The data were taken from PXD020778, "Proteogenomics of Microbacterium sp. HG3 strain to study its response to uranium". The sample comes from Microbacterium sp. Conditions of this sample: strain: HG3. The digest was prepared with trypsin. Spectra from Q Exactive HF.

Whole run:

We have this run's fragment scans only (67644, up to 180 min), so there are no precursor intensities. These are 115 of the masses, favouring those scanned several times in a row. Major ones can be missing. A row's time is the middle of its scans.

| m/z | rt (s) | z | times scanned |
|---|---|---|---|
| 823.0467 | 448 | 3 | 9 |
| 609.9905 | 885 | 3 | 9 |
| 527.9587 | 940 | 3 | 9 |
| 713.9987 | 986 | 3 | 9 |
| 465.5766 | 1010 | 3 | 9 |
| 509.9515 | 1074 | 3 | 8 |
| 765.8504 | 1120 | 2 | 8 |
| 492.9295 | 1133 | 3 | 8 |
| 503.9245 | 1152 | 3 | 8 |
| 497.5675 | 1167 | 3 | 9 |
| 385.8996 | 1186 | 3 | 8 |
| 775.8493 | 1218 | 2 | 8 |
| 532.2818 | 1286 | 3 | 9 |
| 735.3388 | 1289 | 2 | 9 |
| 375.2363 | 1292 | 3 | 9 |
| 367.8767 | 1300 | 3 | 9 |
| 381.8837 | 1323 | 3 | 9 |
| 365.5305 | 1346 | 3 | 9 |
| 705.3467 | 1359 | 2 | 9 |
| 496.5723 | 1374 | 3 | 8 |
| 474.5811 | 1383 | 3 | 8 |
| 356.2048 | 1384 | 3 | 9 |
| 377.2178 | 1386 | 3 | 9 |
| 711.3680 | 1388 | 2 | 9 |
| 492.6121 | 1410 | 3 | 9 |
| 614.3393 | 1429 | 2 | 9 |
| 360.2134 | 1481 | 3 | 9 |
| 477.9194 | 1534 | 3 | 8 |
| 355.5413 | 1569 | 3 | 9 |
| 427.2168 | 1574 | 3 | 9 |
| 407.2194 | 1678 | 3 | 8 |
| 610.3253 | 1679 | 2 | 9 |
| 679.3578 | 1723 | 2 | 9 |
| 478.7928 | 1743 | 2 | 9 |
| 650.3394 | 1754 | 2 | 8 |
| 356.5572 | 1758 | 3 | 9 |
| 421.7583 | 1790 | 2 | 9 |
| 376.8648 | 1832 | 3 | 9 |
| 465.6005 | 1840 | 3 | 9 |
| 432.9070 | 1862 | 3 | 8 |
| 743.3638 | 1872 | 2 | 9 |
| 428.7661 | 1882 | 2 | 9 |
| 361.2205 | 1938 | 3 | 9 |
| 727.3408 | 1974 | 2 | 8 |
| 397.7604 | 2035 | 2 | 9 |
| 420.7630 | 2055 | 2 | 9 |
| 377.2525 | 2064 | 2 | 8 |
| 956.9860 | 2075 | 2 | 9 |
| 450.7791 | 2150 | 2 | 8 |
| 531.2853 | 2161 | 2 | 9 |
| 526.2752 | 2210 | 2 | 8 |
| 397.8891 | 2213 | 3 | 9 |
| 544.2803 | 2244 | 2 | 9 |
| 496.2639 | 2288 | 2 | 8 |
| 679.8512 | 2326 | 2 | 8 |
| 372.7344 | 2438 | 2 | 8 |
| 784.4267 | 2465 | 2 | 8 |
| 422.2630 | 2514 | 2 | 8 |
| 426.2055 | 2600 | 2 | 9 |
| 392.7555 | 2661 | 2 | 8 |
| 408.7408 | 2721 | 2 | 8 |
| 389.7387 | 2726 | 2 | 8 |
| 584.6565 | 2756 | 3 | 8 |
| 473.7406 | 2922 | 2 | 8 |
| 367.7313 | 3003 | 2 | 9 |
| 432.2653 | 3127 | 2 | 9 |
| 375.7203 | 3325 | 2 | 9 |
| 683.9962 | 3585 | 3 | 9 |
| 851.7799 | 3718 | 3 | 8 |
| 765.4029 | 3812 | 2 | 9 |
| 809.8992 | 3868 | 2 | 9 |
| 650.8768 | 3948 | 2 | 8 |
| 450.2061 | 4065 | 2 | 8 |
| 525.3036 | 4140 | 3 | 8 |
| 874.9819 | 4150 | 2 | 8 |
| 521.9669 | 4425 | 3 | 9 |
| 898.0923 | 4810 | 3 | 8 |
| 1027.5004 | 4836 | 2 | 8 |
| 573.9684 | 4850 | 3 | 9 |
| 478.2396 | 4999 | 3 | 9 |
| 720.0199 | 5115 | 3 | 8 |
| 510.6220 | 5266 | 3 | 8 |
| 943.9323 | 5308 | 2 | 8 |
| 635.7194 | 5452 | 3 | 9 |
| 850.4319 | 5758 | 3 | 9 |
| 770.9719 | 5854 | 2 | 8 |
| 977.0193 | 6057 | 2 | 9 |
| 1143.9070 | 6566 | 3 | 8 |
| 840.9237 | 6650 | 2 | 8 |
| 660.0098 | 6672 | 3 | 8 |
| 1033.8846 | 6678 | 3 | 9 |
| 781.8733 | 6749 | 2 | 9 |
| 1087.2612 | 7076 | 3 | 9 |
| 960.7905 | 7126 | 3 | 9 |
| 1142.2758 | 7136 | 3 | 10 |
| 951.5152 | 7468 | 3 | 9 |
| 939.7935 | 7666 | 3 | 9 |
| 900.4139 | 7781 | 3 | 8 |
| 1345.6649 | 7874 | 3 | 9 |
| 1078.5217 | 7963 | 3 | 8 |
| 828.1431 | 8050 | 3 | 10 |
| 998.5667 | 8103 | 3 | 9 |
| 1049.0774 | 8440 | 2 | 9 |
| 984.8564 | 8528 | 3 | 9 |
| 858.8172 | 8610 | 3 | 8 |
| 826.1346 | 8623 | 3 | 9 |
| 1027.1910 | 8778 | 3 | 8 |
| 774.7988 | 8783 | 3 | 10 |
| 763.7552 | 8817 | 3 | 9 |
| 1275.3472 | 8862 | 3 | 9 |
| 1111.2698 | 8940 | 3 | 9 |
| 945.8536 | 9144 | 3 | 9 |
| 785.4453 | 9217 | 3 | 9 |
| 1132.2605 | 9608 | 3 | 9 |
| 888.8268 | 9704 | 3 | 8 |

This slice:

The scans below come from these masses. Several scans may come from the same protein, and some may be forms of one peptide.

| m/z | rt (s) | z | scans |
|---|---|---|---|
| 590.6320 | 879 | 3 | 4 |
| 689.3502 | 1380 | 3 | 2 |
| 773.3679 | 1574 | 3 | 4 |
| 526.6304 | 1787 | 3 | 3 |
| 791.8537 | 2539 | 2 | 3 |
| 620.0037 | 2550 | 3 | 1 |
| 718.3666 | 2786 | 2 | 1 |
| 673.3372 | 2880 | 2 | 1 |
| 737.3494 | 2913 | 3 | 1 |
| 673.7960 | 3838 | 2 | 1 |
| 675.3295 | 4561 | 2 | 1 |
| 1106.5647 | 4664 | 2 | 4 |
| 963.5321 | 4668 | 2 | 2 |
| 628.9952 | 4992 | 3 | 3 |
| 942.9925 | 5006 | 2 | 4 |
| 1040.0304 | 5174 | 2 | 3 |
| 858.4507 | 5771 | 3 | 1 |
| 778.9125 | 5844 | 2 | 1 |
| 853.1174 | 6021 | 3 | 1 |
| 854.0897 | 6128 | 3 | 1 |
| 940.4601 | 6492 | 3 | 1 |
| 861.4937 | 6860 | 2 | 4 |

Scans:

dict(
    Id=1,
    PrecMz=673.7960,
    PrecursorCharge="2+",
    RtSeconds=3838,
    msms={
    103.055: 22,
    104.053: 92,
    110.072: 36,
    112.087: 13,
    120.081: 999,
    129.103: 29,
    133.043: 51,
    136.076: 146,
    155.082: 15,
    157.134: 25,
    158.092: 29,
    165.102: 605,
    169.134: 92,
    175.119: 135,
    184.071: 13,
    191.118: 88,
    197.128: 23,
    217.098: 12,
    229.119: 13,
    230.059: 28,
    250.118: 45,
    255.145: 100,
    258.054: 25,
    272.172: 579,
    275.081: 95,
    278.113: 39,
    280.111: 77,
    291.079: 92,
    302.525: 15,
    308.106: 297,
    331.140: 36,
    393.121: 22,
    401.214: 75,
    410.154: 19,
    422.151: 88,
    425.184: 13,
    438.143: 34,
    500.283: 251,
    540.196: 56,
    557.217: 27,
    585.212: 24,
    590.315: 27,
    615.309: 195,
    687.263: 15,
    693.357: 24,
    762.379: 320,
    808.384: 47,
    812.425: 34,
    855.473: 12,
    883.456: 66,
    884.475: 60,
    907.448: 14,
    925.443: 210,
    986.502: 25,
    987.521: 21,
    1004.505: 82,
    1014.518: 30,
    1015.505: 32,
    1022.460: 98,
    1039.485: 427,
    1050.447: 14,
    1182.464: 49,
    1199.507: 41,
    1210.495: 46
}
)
Assignments:
112.087 → imm R-NH3
120.081 → imm F
133.043 → imm C(cam)
136.076 → imm Y
158.092 → y1-NH3
175.119 → y1
229.119 → internal VE
250.118 → internal NY-CO
255.145 → y2-NH3
272.172 → y2
275.081 → internal C[+57.0215]N
278.113 → internal NY
280.111 → a2
308.106 → b2
401.214 → y3
422.151 → b3
425.184 → internal NYF
438.143 → internal C[+57.0215]NY
500.283 → y4
557.217 → a4
585.212 → b4
615.309 → y5
762.379 → y6
925.443 → y7
1022.460 → y8-NH3
1039.485 → y8
1199.507 → y9
Best candidate: FC[+57.0215]NYFDVEPR (0.99)
Protein: Glutamate decarboxylase (F6W70_06305, A0AAD3X4B0, Microbacterium maritypicum)

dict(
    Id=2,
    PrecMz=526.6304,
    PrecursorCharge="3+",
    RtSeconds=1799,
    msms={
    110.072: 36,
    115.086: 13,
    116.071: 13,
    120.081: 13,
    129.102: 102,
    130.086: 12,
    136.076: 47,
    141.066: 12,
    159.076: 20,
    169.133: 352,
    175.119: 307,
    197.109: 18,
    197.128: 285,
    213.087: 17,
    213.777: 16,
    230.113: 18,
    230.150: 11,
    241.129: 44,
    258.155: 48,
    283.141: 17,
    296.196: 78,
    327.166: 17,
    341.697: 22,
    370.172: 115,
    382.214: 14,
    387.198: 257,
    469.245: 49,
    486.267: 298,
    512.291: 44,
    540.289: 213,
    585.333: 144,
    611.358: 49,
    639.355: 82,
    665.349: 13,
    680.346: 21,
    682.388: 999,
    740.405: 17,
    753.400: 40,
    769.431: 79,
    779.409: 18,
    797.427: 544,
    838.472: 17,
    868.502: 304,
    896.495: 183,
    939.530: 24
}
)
Assignments:
141.066 → internal TG-H2O
159.076 → internal TG
169.133 → internal VP-CO
175.119 → y1
197.128 → internal VP
213.087 → internal PD
241.129 → b2-NH3
258.155 → b2
283.141 → internal PNA
296.196 → internal VPV
341.697 → y6++
370.172 → y3-NH3
387.198 → y3
486.267 → y4
512.291 → a5
540.289 → b5
585.333 → y5
611.358 → a6
639.355 → b6
682.388 → y6
740.405 → b7
769.431 → a8
779.409 → b8-H2O
797.427 → b8
838.472 → y8
868.502 → a9
896.495 → b9
939.530 → y9
Best candidate: TRPNAVTGVPVVPDR (0.99)

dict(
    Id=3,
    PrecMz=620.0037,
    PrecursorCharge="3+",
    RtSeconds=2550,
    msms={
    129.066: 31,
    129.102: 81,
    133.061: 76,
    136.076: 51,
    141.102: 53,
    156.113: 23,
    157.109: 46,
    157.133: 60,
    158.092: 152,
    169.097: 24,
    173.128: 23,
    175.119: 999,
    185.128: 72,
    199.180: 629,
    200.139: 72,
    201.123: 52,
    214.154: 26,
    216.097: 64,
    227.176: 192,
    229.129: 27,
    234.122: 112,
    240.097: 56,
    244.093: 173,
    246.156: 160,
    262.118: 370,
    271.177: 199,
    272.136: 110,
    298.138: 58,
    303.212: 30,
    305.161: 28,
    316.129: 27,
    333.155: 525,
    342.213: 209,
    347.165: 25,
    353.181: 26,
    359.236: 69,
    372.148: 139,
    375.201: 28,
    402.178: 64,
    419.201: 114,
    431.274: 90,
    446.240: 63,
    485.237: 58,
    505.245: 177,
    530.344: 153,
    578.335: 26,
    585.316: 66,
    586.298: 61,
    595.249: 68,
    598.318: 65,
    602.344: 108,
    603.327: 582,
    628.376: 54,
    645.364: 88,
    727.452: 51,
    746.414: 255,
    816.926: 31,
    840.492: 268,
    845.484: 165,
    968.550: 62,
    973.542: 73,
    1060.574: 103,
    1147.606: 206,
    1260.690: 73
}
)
Assignments:
157.109 → y1-H2O
158.092 → y1-NH3
175.119 → y1
199.180 → a2
227.176 → b2
303.212 → y2
431.274 → y3
485.237 → internal LDQQ
530.344 → y4
598.318 → b5
645.364 → y5
746.414 → y6
845.484 → y7
973.542 → y8
1060.574 → y9
1147.606 → y10
1260.690 → y11
Best candidate: LLDQQLSSQVTDVQKR (0.99)

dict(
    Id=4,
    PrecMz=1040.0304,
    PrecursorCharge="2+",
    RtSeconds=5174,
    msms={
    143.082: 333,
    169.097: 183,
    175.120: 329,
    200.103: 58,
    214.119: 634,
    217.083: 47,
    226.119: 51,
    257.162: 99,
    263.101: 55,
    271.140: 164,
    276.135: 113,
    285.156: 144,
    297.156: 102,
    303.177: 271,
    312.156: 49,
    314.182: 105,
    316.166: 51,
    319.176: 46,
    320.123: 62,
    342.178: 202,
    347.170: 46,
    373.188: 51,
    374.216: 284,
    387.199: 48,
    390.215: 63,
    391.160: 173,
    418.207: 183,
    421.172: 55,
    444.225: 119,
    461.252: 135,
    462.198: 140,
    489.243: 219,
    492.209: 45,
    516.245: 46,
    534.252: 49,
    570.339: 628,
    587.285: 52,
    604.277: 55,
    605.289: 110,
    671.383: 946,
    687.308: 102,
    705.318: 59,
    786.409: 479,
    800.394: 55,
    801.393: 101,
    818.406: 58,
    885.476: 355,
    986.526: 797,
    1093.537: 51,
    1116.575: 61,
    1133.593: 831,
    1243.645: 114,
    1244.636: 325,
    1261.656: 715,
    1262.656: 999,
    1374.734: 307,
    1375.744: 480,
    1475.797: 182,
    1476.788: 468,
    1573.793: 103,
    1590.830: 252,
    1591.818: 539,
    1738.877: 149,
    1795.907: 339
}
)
Assignments:
143.082 → b2
175.120 → y1
200.103 → internal AAG
214.119 → b3
217.083 → internal DT
257.162 → a4
263.101 → internal FD
271.140 → internal AAAG
276.135 → internal QF
285.156 → b4
303.177 → y3
314.182 → a5
320.123 → internal GFD
342.178 → b5
347.170 → internal AAGF
374.216 → y4
391.160 → internal AGFD
421.172 → internal GFDT
461.252 → a6
489.243 → b6
570.339 → y6
604.277 → b7
671.383 → y7
687.308 → b8-H2O
705.318 → b8
786.409 → y8
800.394 → b9-H2O
818.406 → b9
885.476 → y9
986.526 → y10
1093.537 → b11
1116.575 → y11-NH3
1133.593 → y11
1243.645 → y12-H2O
1244.636 → y12-NH3
1261.656 → y12
1262.656 → y12 13C
1374.734 → y13
1375.744 → y13 13C
1475.797 → y14
1573.793 → y15-NH3
1590.830 → y15
Best candidate: AAAAGFDTLQFTVDTPVAGAR (0.99)

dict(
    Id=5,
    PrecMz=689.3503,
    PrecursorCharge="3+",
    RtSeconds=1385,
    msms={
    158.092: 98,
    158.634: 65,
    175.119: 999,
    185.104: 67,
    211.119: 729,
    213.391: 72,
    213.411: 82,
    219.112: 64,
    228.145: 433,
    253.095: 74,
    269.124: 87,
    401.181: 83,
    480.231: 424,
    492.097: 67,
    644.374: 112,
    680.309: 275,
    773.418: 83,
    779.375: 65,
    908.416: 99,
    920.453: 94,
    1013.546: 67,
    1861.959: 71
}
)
Assignments:
158.092 → y1-NH3
175.119 → y1
211.119 → b2-NH3
228.145 → b2
253.095 → internal HD
401.181 → y3-NH3
480.231 → b4
644.374 → y5
680.309 → b6
773.418 → y6
779.375 → b7
908.416 → b8
1013.546 → y8-NH3
Best candidate: ARHDAEVEQTRELLNER (0.99)

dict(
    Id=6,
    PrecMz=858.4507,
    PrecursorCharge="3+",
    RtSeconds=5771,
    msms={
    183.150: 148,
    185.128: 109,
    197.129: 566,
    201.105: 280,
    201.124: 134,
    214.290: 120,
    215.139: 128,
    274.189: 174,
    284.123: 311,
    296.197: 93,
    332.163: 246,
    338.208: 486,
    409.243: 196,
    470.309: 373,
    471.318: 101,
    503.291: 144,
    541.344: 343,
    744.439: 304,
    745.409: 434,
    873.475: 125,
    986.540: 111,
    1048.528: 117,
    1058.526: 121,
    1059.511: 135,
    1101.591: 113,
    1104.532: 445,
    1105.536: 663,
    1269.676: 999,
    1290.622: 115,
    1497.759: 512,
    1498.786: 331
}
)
Assignments:
284.123 → internal PAD
503.291 → y4
744.439 → y6
745.409 → b6
873.475 → y7
1101.591 → y9
1269.676 → y11
1497.759 → y13
Best candidate: M[+15.9949]KGWLIPAYPMPADLEQITVQR (0.90)
Protein: Glutamate decarboxylase (F6W70_06305, A0AAD3X4B0, Microbacterium maritypicum)

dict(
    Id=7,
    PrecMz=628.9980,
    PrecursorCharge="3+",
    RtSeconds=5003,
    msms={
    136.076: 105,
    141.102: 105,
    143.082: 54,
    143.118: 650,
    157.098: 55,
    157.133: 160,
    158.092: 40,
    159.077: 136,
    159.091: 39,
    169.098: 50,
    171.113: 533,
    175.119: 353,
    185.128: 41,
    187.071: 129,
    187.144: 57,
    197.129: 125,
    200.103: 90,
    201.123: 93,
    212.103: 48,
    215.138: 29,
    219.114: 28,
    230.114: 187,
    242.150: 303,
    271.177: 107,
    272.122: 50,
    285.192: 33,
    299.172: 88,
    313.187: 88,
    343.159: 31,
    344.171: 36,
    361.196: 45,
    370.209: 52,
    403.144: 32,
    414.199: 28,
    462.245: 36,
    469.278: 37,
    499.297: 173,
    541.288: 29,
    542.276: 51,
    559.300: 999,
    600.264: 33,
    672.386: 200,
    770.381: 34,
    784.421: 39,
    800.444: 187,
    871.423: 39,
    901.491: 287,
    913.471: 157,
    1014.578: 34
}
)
Assignments:
143.082 → internal AA
143.118 → a2
157.098 → internal GV
158.092 → y1-NH3
159.077 → internal DA-CO
159.091 → imm W
171.113 → b2
175.119 → y1
187.071 → internal DA
187.144 → internal TL-CO
197.129 → internal TL-H2O
200.103 → internal AAG
212.103 → internal TQ-H2O
215.138 → internal TL
230.114 → internal TQ
242.150 → b3
272.122 → internal GVD
285.192 → a4
299.172 → internal VAAG
313.187 → b4
343.159 → internal AGVD
344.171 → y2-NH3
361.196 → y2
370.209 → b5
403.144 → internal DADT
462.245 → y3
469.278 → b6
541.288 → y4-H2O
542.276 → y4-NH3
559.300 → y4
672.386 → y5
800.444 → y6
871.423 → b10
901.491 → y7
1014.578 → y8
Best candidate: AVAAGVDADTLTQIPTWR (0.99)

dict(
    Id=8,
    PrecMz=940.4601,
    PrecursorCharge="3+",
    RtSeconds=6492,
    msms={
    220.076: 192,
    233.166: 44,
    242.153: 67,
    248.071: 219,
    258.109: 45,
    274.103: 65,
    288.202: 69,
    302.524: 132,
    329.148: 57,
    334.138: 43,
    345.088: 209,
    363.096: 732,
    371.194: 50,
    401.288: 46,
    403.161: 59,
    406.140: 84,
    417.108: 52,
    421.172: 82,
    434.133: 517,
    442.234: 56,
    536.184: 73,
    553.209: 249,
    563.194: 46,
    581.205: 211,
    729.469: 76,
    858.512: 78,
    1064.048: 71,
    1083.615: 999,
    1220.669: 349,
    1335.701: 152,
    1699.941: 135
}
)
Assignments:
220.076 → a2
248.071 → b2
258.109 → internal QE
274.103 → internal SDA
288.202 → y2
329.148 → internal QEA
334.138 → internal DAF
345.088 → b3-H2O
363.096 → b3
371.194 → internal IQE
401.288 → y3
406.140 → a4
421.172 → internal SDAF
434.133 → b4
553.209 → a5
563.194 → b5-H2O
581.205 → b5
729.469 → y7
858.512 → y8
1083.615 → y10
1220.669 → y11
1335.701 → y12
Best candidate: C[+57.0215]SDAFIQEAVSYLDHPQEGATVILR (0.90)

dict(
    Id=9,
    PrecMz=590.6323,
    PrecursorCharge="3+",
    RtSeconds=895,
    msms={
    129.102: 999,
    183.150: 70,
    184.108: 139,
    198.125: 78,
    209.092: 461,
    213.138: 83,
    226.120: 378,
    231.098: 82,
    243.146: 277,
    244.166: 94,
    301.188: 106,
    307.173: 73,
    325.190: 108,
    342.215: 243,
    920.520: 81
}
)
Assignments:
129.102 → y1-H2O
226.120 → b2-NH3
243.146 → b2
244.166 → y2
301.188 → y3
325.190 → b3-NH3
342.215 → b3
Best candidate: NKVTEYDGRGTFTGPK (0.90)

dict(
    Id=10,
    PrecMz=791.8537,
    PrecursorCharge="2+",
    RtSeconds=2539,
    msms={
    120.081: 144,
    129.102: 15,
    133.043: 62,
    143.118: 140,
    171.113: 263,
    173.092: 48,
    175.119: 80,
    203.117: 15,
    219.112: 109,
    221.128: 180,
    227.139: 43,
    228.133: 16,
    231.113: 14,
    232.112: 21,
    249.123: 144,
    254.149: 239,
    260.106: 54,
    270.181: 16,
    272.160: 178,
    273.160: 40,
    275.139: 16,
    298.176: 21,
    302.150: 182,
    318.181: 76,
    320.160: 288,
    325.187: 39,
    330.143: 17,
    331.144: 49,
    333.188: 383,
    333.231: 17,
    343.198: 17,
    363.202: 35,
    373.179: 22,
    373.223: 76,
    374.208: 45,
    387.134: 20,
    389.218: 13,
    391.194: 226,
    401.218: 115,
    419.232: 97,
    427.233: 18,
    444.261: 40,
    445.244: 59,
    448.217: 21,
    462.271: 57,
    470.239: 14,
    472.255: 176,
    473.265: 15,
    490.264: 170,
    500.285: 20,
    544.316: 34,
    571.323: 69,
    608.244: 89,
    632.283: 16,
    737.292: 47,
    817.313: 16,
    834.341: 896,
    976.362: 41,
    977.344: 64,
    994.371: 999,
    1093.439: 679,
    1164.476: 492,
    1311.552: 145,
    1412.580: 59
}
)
Assignments:
120.081 → imm F
133.043 → imm C(cam)
143.118 → a2
171.113 → b2
173.092 → internal AT
175.119 → y1
219.112 → internal FA
221.128 → internal TF-CO
231.113 → internal TF-H2O
232.112 → internal VC[+57.0215]-CO
249.123 → internal TF
254.149 → b3-H2O
260.106 → internal VC[+57.0215]
272.160 → b3
302.150 → internal ATF-H2O
318.181 → internal FAV
320.160 → internal ATF
331.144 → internal AVC[+57.0215]
333.188 → y3
387.134 → internal C[+57.0215]PE
401.218 → b4-H2O
419.232 → b4
448.217 → y4
462.271 → a5
472.255 → b5-H2O
490.264 → b5
571.323 → b6-H2O
608.244 → y5
737.292 → y6
817.313 → y7-NH3
834.341 → y7
976.362 → y8-H2O
977.344 → y8-NH3
994.371 → y8
1093.439 → y9
1164.476 → y10
1311.552 → y11
Best candidate: VATFAVC[+57.0215]PEC[+57.0215]DGTR (0.99)
Protein: Excinuclease ABC subunit UvrA (NMQ05_09100, A0ACD4BBH0, Microbacterium maritypicum)

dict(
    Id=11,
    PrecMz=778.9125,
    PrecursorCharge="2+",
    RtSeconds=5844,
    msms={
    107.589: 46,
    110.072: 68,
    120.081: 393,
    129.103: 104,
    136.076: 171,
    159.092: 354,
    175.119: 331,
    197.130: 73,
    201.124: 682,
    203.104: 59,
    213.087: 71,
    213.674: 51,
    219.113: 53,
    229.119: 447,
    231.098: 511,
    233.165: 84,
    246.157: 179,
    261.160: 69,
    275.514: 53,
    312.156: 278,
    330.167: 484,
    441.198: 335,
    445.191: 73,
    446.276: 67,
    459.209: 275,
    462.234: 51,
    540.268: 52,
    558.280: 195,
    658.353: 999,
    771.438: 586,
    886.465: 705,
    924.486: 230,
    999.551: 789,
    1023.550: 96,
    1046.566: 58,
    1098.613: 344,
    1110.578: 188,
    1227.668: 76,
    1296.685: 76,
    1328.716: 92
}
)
Assignments:
175.119 → y1
197.130 → internal PV
201.124 → a2
203.104 → internal TE-CO
213.087 → internal TE-H2O
229.119 → b2
231.098 → internal TE
246.157 → y2
312.156 → b3-H2O
330.167 → b3
441.198 → b4-H2O
459.209 → b4
462.234 → y4
540.268 → b5-H2O
558.280 → b5
658.353 → y6
771.438 → y7
886.465 → y8
999.551 → y9
1098.613 → y10
1227.668 → y11
1328.716 → y12
Best candidate: DITEVLDLPVSEAR (0.99)
Protein: Excinuclease ABC subunit UvrA (NMQ05_09100, A0ACD4BBH0, Microbacterium maritypicum)

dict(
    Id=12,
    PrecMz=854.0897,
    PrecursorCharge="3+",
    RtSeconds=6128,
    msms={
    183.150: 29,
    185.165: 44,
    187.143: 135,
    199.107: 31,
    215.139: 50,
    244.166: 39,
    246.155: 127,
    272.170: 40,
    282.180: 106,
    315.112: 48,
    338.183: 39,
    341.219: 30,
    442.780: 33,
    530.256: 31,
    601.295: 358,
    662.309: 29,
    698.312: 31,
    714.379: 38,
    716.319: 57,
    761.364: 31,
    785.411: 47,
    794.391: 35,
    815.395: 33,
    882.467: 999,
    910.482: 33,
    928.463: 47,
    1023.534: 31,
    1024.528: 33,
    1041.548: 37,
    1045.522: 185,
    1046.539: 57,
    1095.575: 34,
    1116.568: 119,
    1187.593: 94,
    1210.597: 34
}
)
Assignments:
246.155 → y2
282.180 → internal PAI
341.219 → internal QLV
601.295 → y5
698.312 → b7-H2O
714.379 → y6
716.319 → b7
785.411 → y7
815.395 → b8
882.467 → y8
928.463 → b9
1023.534 → b10-H2O
1024.528 → b10-NH3
1041.548 → b10
1045.522 → y9
1095.575 → b11-NH3
1116.568 → y10
1187.593 → y11
Best candidate: DSGNTQLVLLAC[+57.0215]TAAYPAIPEEAR (0.90)

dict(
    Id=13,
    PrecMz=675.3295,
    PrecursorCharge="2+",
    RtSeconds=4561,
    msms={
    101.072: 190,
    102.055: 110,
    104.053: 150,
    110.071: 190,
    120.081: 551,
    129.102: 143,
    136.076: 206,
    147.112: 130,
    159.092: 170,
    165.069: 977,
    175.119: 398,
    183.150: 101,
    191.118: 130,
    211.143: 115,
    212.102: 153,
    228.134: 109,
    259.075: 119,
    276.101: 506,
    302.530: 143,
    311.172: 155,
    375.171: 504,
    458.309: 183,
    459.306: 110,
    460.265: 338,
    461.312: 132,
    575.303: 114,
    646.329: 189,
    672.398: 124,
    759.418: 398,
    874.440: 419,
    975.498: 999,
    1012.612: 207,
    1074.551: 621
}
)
Assignments:
101.072 → imm Q
104.053 → imm M
159.092 → imm W
175.119 → y1
212.102 → b2-CH4SO
228.134 → internal QV
259.075 → b2-NH3
276.101 → b2
311.172 → b3-CH4SO
375.171 → b3
460.265 → y3
646.329 → y5
759.418 → y6
874.440 → y7
975.498 → y8
1074.551 → y9
Best candidate: M[+15.9949]QVTDLADWVR (0.99)
Protein: Excinuclease ABC subunit UvrA (NMQ05_09100, A0ACD4BBH0, Microbacterium maritypicum)

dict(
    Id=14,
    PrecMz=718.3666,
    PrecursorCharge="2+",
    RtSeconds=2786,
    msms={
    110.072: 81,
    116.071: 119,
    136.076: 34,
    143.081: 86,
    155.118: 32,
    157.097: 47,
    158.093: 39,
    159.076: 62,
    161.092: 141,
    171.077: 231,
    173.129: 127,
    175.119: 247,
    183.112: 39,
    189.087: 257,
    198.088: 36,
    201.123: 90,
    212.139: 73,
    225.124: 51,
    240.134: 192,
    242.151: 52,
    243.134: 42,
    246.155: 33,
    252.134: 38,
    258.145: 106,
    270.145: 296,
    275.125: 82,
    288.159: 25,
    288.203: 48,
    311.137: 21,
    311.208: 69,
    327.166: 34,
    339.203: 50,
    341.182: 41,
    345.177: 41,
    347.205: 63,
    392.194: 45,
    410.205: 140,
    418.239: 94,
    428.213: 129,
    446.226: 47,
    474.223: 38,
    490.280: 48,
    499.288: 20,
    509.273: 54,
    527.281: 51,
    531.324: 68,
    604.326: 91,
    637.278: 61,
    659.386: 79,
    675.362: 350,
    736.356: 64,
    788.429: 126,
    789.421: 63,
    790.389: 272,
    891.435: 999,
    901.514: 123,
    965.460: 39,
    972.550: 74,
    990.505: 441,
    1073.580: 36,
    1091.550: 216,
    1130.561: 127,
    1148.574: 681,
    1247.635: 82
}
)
Assignments:
157.097 → internal VG
158.093 → y1-NH3
159.076 → internal GT
161.092 → a2
171.077 → b2-H2O
173.129 → internal TV-CO
175.119 → y1
183.112 → internal TV-H2O
189.087 → b2
201.123 → internal TV
240.134 → internal TVG-H2O
258.145 → internal TVG
270.145 → b3-H2O
288.159 → b3
288.203 → y2
327.166 → b4-H2O
345.177 → b4
428.213 → b5-H2O
446.226 → b5
490.280 → y4
527.281 → b6-H2O
604.326 → y5
675.362 → y6
790.389 → y7
891.435 → y8
990.505 → y9
1091.550 → y10
1130.561 → y11-H2O
1148.574 → y11
1247.635 → y12
Best candidate: STVGTVTDANAMLR (0.99)
Protein: Excinuclease ABC subunit UvrA (NMQ05_09100, A0ACD4BBH0, Microbacterium maritypicum)
Probably mixed in: HHQAYVTGANTALEQLATAR (3+), giving y2 246.155, b2 275.125, y3 347.205, y4 418.239, b4 474.223, y5 531.324, y6 659.386, b6 736.356, y7 788.429, y8 901.514, b9 965.460, y9 972.550

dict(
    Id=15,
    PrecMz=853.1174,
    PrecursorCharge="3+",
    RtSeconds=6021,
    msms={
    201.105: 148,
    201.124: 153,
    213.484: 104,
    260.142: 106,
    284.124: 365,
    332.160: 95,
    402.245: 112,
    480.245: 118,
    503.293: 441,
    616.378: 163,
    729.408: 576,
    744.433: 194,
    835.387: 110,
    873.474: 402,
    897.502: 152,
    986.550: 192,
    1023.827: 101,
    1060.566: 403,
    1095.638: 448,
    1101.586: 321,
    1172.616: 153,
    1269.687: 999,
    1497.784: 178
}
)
Compared with scan 6, the neutral mass is about 16.00 Da lighter. Recurring here: that scan's y4, y6, y7, y9, y11 and y13. Moved by the same mass: that scan's b6 to 729.408.
Assignments:
201.124 → internal TV
260.142 → b2
284.124 → internal PAD
332.160 → internal PAY
402.245 → y3
503.293 → y4
616.378 → y5
729.408 → b6
744.433 → y6
873.474 → y7
897.502 → b8
986.550 → y8
1060.566 → b9
1101.586 → y9
1172.616 → y10
1269.687 → y11
1497.784 → y13
Best candidate: MKGWLIPAYPMPADLEQITVQR (0.99)
Protein: Glutamate decarboxylase (F6W70_06305, A0AAD3X4B0, Microbacterium maritypicum)

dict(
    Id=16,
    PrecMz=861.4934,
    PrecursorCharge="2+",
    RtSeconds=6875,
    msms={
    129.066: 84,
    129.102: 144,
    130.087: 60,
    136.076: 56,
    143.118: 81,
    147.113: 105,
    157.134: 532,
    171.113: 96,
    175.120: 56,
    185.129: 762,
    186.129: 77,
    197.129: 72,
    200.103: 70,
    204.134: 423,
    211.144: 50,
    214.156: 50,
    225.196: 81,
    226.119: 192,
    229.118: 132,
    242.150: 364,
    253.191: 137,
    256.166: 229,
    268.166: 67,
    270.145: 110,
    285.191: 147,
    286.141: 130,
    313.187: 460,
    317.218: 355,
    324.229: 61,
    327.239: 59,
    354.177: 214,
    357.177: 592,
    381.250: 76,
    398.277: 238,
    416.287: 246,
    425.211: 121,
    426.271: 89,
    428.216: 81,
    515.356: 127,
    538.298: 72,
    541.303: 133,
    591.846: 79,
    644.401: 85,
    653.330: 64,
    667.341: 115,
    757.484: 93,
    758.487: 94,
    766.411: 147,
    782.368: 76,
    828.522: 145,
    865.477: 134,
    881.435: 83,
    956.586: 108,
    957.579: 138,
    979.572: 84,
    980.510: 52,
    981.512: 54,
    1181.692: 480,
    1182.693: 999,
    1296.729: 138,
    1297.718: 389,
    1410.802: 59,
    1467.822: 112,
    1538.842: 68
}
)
Assignments:
129.066 → internal AG
129.102 → y1-H2O
130.087 → y1-NH3
143.118 → internal GL-CO
147.113 → y1
157.134 → a2
171.113 → internal GL
185.129 → b2
200.103 → internal QA
204.134 → y2
226.119 → internal PQ
229.118 → internal LD
242.150 → internal LAG
256.166 → b3
285.191 → a4
286.141 → internal GLD
313.187 → b4
317.218 → y3
354.177 → internal PQQ
357.177 → internal AGLD
398.277 → y4-H2O
416.287 → y4
426.271 → b5
515.356 → y5
538.298 → internal PQQAL
541.303 → b6
644.401 → y6
667.341 → internal PQQALE
757.484 → y7
766.411 → b8
828.522 → y8
956.586 → y9
1181.692 → y11
1296.729 → y12
Best candidate: ALAGLDPQQALEVVLGK (0.99)

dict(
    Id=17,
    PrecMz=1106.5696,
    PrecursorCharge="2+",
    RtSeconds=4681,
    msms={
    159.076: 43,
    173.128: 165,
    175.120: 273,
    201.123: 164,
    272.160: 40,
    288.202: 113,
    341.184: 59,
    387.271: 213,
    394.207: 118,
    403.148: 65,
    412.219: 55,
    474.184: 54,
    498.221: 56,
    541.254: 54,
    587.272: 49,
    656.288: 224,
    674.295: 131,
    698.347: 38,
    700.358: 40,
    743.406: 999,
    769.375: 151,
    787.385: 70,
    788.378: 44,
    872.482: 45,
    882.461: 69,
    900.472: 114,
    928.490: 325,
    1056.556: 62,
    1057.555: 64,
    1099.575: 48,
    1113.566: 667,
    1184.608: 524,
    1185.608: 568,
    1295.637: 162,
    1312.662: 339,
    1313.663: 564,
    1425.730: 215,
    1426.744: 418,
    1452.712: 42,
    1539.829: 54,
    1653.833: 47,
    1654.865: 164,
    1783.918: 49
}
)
Assignments:
159.076 → internal AS
173.128 → a2
175.120 → y1
201.123 → b2
272.160 → b3
288.202 → y2
341.184 → b4-H2O
387.271 → y3
403.148 → internal SAED
412.219 → b5-H2O
541.254 → b6-H2O
656.288 → b7-H2O
674.295 → b7
743.406 → y7
769.375 → b8-H2O
787.385 → b8
882.461 → b9-H2O
900.472 → b9
928.490 → y9
1056.556 → y10
1057.555 → y10 13C
1099.575 → b11
1113.566 → y11
1184.608 → y12
1185.608 → y12 13C
1295.637 → y13-NH3
1312.662 → y13
1425.730 → y14
1452.712 → b15-NH3
1653.833 → b17
Best candidate: SIASAEDLLQAGQGQPSGDVLR (0.99)

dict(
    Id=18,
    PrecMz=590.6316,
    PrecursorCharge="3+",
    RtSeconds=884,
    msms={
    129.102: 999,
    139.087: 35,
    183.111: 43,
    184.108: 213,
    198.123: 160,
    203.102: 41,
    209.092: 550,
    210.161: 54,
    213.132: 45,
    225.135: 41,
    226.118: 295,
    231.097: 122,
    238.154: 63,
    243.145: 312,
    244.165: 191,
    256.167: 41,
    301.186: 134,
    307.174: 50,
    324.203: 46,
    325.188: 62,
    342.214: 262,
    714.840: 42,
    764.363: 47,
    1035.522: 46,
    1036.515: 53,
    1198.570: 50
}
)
The same precursor as scan 9 and at about the same time. Recurring here: scan 9's b2, b3, y2 and y3.
Assignments:
129.102 → y1-H2O
213.132 → b4-H2O++
225.135 → b2-H2O
226.118 → b2-NH3
243.145 → b2
244.165 → y2
301.186 → y3
324.203 → b3-H2O
325.188 → b3-NH3
342.214 → b3
714.840 → y13++
764.363 → y14++
1035.522 → y10
1198.570 → y11
Best candidate: NKVTEYDGRGTFTGPK (0.90)

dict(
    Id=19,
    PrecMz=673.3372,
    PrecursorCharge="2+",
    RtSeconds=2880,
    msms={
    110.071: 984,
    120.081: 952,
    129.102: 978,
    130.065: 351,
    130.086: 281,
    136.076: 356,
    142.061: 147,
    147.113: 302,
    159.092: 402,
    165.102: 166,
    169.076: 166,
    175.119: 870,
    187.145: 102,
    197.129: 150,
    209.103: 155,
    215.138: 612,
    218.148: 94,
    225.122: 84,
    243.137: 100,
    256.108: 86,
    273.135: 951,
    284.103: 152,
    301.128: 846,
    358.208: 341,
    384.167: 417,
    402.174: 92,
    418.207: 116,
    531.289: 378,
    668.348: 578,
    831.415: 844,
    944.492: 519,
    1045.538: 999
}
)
Assignments:
110.071 → imm H
136.076 → imm Y
159.092 → imm W
175.119 → y1
187.145 → internal TL-CO
197.129 → internal TL-H2O
215.138 → internal TL
273.135 → a2
284.103 → b2-NH3
301.128 → b2
384.167 → b3-H2O
402.174 → b3
418.207 → y3
531.289 → y4
668.348 → y5
831.415 → y6
944.492 → y7
1045.538 → y8
Best candidate: NWTLYHLQDR (0.99)
Protein: Glutamate decarboxylase (F6W70_06305, A0AAD3X4B0, Microbacterium maritypicum)

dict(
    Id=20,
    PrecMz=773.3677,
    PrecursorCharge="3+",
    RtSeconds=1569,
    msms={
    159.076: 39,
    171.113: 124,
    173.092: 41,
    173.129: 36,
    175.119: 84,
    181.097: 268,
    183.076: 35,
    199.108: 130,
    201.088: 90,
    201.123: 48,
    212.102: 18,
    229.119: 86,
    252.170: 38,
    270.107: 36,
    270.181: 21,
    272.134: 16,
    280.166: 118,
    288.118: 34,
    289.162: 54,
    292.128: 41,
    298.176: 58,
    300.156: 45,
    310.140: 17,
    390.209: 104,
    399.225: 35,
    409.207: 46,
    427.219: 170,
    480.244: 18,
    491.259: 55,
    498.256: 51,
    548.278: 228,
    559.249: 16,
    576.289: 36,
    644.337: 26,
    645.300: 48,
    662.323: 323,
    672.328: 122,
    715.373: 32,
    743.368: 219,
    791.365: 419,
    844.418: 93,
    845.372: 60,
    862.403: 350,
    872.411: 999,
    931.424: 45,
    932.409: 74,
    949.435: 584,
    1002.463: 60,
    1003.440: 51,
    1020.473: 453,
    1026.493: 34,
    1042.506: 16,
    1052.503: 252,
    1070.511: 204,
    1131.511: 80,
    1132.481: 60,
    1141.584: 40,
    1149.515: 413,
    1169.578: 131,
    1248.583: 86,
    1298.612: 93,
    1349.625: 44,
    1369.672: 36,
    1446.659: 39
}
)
Assignments:
159.076 → a2
171.113 → internal PT-CO
173.092 → internal AE-CO
173.129 → internal TV-CO
175.119 → y1
181.097 → internal PT-H2O
183.076 → internal AE-H2O
199.108 → internal PT
201.088 → internal AE
201.123 → internal TV
229.119 → internal VE
270.107 → internal EAS-H2O
272.134 → y2-NH3
280.166 → internal PTV-H2O
288.118 → internal EAS
289.162 → y2
298.176 → internal PTV
300.156 → internal VEA
390.209 → y3
427.219 → internal EPTV
491.259 → y4
498.256 → internal PTVEA
548.278 → y5
559.249 → b5
576.289 → b11-H2O++
644.337 → a6
645.300 → y6-NH3
662.323 → y6
672.328 → b6
715.373 → a7
743.368 → b7
791.365 → y7
844.418 → a8
845.372 → y8-NH3
862.403 → y8
872.411 → b8
931.424 → y9-H2O
932.409 → y9-NH3
949.435 → y9
1002.463 → y10-H2O
1003.440 → y10-NH3
1020.473 → y10
1052.503 → b10-H2O
1070.511 → b10
1131.511 → y11-H2O
1132.481 → y11-NH3
1141.584 → a11
1149.515 → y11
1169.578 → b11
1248.583 → y12
1298.612 → b12
1349.625 → y13
1369.672 → b13
Best candidate: GERDTIAEPTVEASAENGTTNR (0.99)

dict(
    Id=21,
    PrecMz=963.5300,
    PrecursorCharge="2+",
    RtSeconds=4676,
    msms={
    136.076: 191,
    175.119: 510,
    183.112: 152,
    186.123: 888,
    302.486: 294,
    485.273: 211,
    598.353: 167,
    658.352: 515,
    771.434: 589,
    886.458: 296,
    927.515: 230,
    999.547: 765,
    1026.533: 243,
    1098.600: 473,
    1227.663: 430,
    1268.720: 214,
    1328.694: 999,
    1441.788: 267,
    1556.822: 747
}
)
Compared with scan 11, this peptide measures about 369.23 Da heavier. The peaks in common include that scan's y1, y6, y7, y8, y9, y10, y11 and y12. Shifted by that mass: that scan's b2 to 598.353 (b6 here), b5 to 927.515 (b9 here).
Assignments:
175.119 → y1
186.123 → internal GK
485.273 → b5
598.353 → b6
658.352 → y6
771.434 → y7
886.458 → y8
927.515 → b9
999.547 → y9
1098.600 → y10
1227.663 → y11
1268.720 → b12
1328.694 → y12
1441.788 → y13
1556.822 → y14
Best candidate: LAGKDITEVLDLPVSEAR (0.99)
Protein: Excinuclease ABC subunit UvrA (NMQ05_09100, A0ACD4BBH0, Microbacterium maritypicum)

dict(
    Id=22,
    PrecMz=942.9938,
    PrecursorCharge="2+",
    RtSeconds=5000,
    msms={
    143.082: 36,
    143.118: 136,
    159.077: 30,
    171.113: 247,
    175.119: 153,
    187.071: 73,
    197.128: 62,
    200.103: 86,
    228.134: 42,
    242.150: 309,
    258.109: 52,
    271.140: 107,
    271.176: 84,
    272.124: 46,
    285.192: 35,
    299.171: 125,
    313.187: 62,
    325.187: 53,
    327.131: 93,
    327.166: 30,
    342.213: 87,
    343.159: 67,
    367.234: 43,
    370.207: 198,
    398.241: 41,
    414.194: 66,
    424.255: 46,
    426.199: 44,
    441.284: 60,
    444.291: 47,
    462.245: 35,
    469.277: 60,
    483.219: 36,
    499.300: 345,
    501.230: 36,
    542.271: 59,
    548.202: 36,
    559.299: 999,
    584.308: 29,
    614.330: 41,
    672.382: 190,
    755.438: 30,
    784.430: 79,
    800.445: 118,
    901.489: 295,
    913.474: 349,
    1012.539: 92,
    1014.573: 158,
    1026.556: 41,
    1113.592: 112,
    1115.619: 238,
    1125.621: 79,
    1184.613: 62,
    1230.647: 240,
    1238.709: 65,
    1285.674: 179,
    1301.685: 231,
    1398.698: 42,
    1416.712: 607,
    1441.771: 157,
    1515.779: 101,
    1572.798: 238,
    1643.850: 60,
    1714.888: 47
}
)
The same neutral mass as scan 7, in a different charge state and at about the same time. Shared peaks include that scan's b6, y1, y3, y4, y5, y6, y7 and y8.
Assignments:
143.082 → internal AA
143.118 → a2
171.113 → b2
175.119 → y1
200.103 → internal AAG
228.134 → internal AGV
242.150 → b3
272.124 → internal GVD
285.192 → a4
299.171 → internal VAAG
313.187 → b4
342.213 → a5
343.159 → internal AGVD
370.207 → b5
441.284 → a6
462.245 → y3
469.277 → b6
542.271 → y4-NH3
559.299 → y4
584.308 → b7
672.382 → y5
800.445 → y6
901.489 → y7
1014.573 → y8
1115.619 → y9
1230.647 → y10
1301.685 → y11
1398.698 → y12-H2O
1416.712 → y12
1515.779 → y13
1572.798 → y14
1643.850 → y15
1714.888 → y16
Best candidate: AVAAGVDADTLTQIPTWR (0.99)
Probably mixed in: DAASVGVTASLEGIDPAGVR (2+), giving b2 187.071, b3 258.109, y5 499.300, b6 501.230, y6 614.330, y8 784.430, y9 913.474, y10 1026.556, y11 1113.592, y13 1285.674, y15 1441.771

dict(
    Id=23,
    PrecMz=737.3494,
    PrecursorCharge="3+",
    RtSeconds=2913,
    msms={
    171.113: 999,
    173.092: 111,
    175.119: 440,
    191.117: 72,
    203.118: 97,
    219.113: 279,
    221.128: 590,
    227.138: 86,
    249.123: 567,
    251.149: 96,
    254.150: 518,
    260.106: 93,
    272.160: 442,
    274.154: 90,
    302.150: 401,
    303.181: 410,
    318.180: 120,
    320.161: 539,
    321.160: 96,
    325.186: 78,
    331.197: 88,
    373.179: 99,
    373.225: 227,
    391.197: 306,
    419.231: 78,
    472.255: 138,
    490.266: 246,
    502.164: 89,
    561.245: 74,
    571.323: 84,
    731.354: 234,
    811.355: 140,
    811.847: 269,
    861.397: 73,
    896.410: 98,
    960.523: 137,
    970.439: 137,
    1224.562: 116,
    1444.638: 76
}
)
Compared with scan 10, the neutral mass is about 627.33 Da heavier. Recurring here: that scan's b2, b3, b4, b5 and y1. Shifted by that mass: scan 10's y3 to 960.523 (y9 here).
Assignments:
171.113 → b2
173.092 → internal AT
175.119 → y1
191.117 → internal FA-CO
219.113 → internal FA
221.128 → internal TF-CO
249.123 → internal TF
254.150 → b3-H2O
260.106 → internal VC[+57.0215]
272.160 → b3
302.150 → internal ATF-H2O
303.181 → y3
318.180 → internal FAV
320.161 → internal ATF
391.197 → internal ATFA
419.231 → b4
472.255 → b5-H2O
490.266 → b5
502.164 → internal PEC[+57.0215]D
571.323 → b6-H2O
811.355 → y14++
896.410 → y16++
960.523 → y9
1444.638 → y13-NH3
Best candidate: VATFAVC[+57.0215]PEC[+57.0215]DGTRLTEGAR (0.90)
Protein: Excinuclease ABC subunit UvrA (NMQ05_09100, A0ACD4BBH0, Microbacterium maritypicum)

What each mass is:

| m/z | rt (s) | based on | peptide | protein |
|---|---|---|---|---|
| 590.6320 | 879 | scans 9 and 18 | NKVTEYDGRGTFTGPK | - |
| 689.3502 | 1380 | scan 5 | ARHDAEVEQTRELLNER | - |
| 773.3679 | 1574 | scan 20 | GERDTIAEPTVEASAENGTTNR | - |
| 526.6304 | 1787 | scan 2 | TRPNAVTGVPVVPDR | - |
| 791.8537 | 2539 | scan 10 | VATFAVC[+57.0215]PEC[+57.0215]DGTR | Excinuclease ABC subunit UvrA (A0ACD4BBH0) |
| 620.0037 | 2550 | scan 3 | LLDQQLSSQVTDVQKR | - |
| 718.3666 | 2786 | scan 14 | STVGTVTDANAMLR | Excinuclease ABC subunit UvrA (A0ACD4BBH0) |
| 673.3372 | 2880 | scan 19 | NWTLYHLQDR | Glutamate decarboxylase (A0AAD3X4B0) |
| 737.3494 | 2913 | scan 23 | VATFAVC[+57.0215]PEC[+57.0215]DGTRLTEGAR | Excinuclease ABC subunit UvrA (A0ACD4BBH0) |
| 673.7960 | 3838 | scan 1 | FC[+57.0215]NYFDVEPR | Glutamate decarboxylase (A0AAD3X4B0) |
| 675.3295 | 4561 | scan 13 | M[+15.9949]QVTDLADWVR | Excinuclease ABC subunit UvrA (A0ACD4BBH0) |
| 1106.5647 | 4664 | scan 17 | SIASAEDLLQAGQGQPSGDVLR | - |
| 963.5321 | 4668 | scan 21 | LAGKDITEVLDLPVSEAR | Excinuclease ABC subunit UvrA (A0ACD4BBH0) |
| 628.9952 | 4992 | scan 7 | AVAAGVDADTLTQIPTWR | - |
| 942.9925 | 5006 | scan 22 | AVAAGVDADTLTQIPTWR | - |
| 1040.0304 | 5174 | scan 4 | AAAAGFDTLQFTVDTPVAGAR | - |
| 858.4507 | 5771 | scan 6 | M[+15.9949]KGWLIPAYPMPADLEQITVQR | Glutamate decarboxylase (A0AAD3X4B0) |
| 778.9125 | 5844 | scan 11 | DITEVLDLPVSEAR | Excinuclease ABC subunit UvrA (A0ACD4BBH0) |
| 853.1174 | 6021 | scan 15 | MKGWLIPAYPMPADLEQITVQR | Glutamate decarboxylase (A0AAD3X4B0) |
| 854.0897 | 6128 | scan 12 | DSGNTQLVLLAC[+57.0215]TAAYPAIPEEAR | - |
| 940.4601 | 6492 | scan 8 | C[+57.0215]SDAFIQEAVSYLDHPQEGATVILR | - |
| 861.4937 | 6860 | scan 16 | ALAGLDPQQALEVVLGK | - |

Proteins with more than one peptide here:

- Scans 1, 6, 15 and 19: 3 peptides of Glutamate decarboxylase (F6W70_06305, A0AAD3X4B0, Microbacterium maritypicum). These scans cover residues 168-177, 385-394 and 397-418 of its 462 residues.
- Scans 10, 11, 13, 14, 21 and 23: 6 peptides of Excinuclease ABC subunit UvrA (NMQ05_09100, A0ACD4BBH0, Microbacterium maritypicum). These scans cover residues 106-119, 283-302, 317-327 and 622-639 of its 785 residues.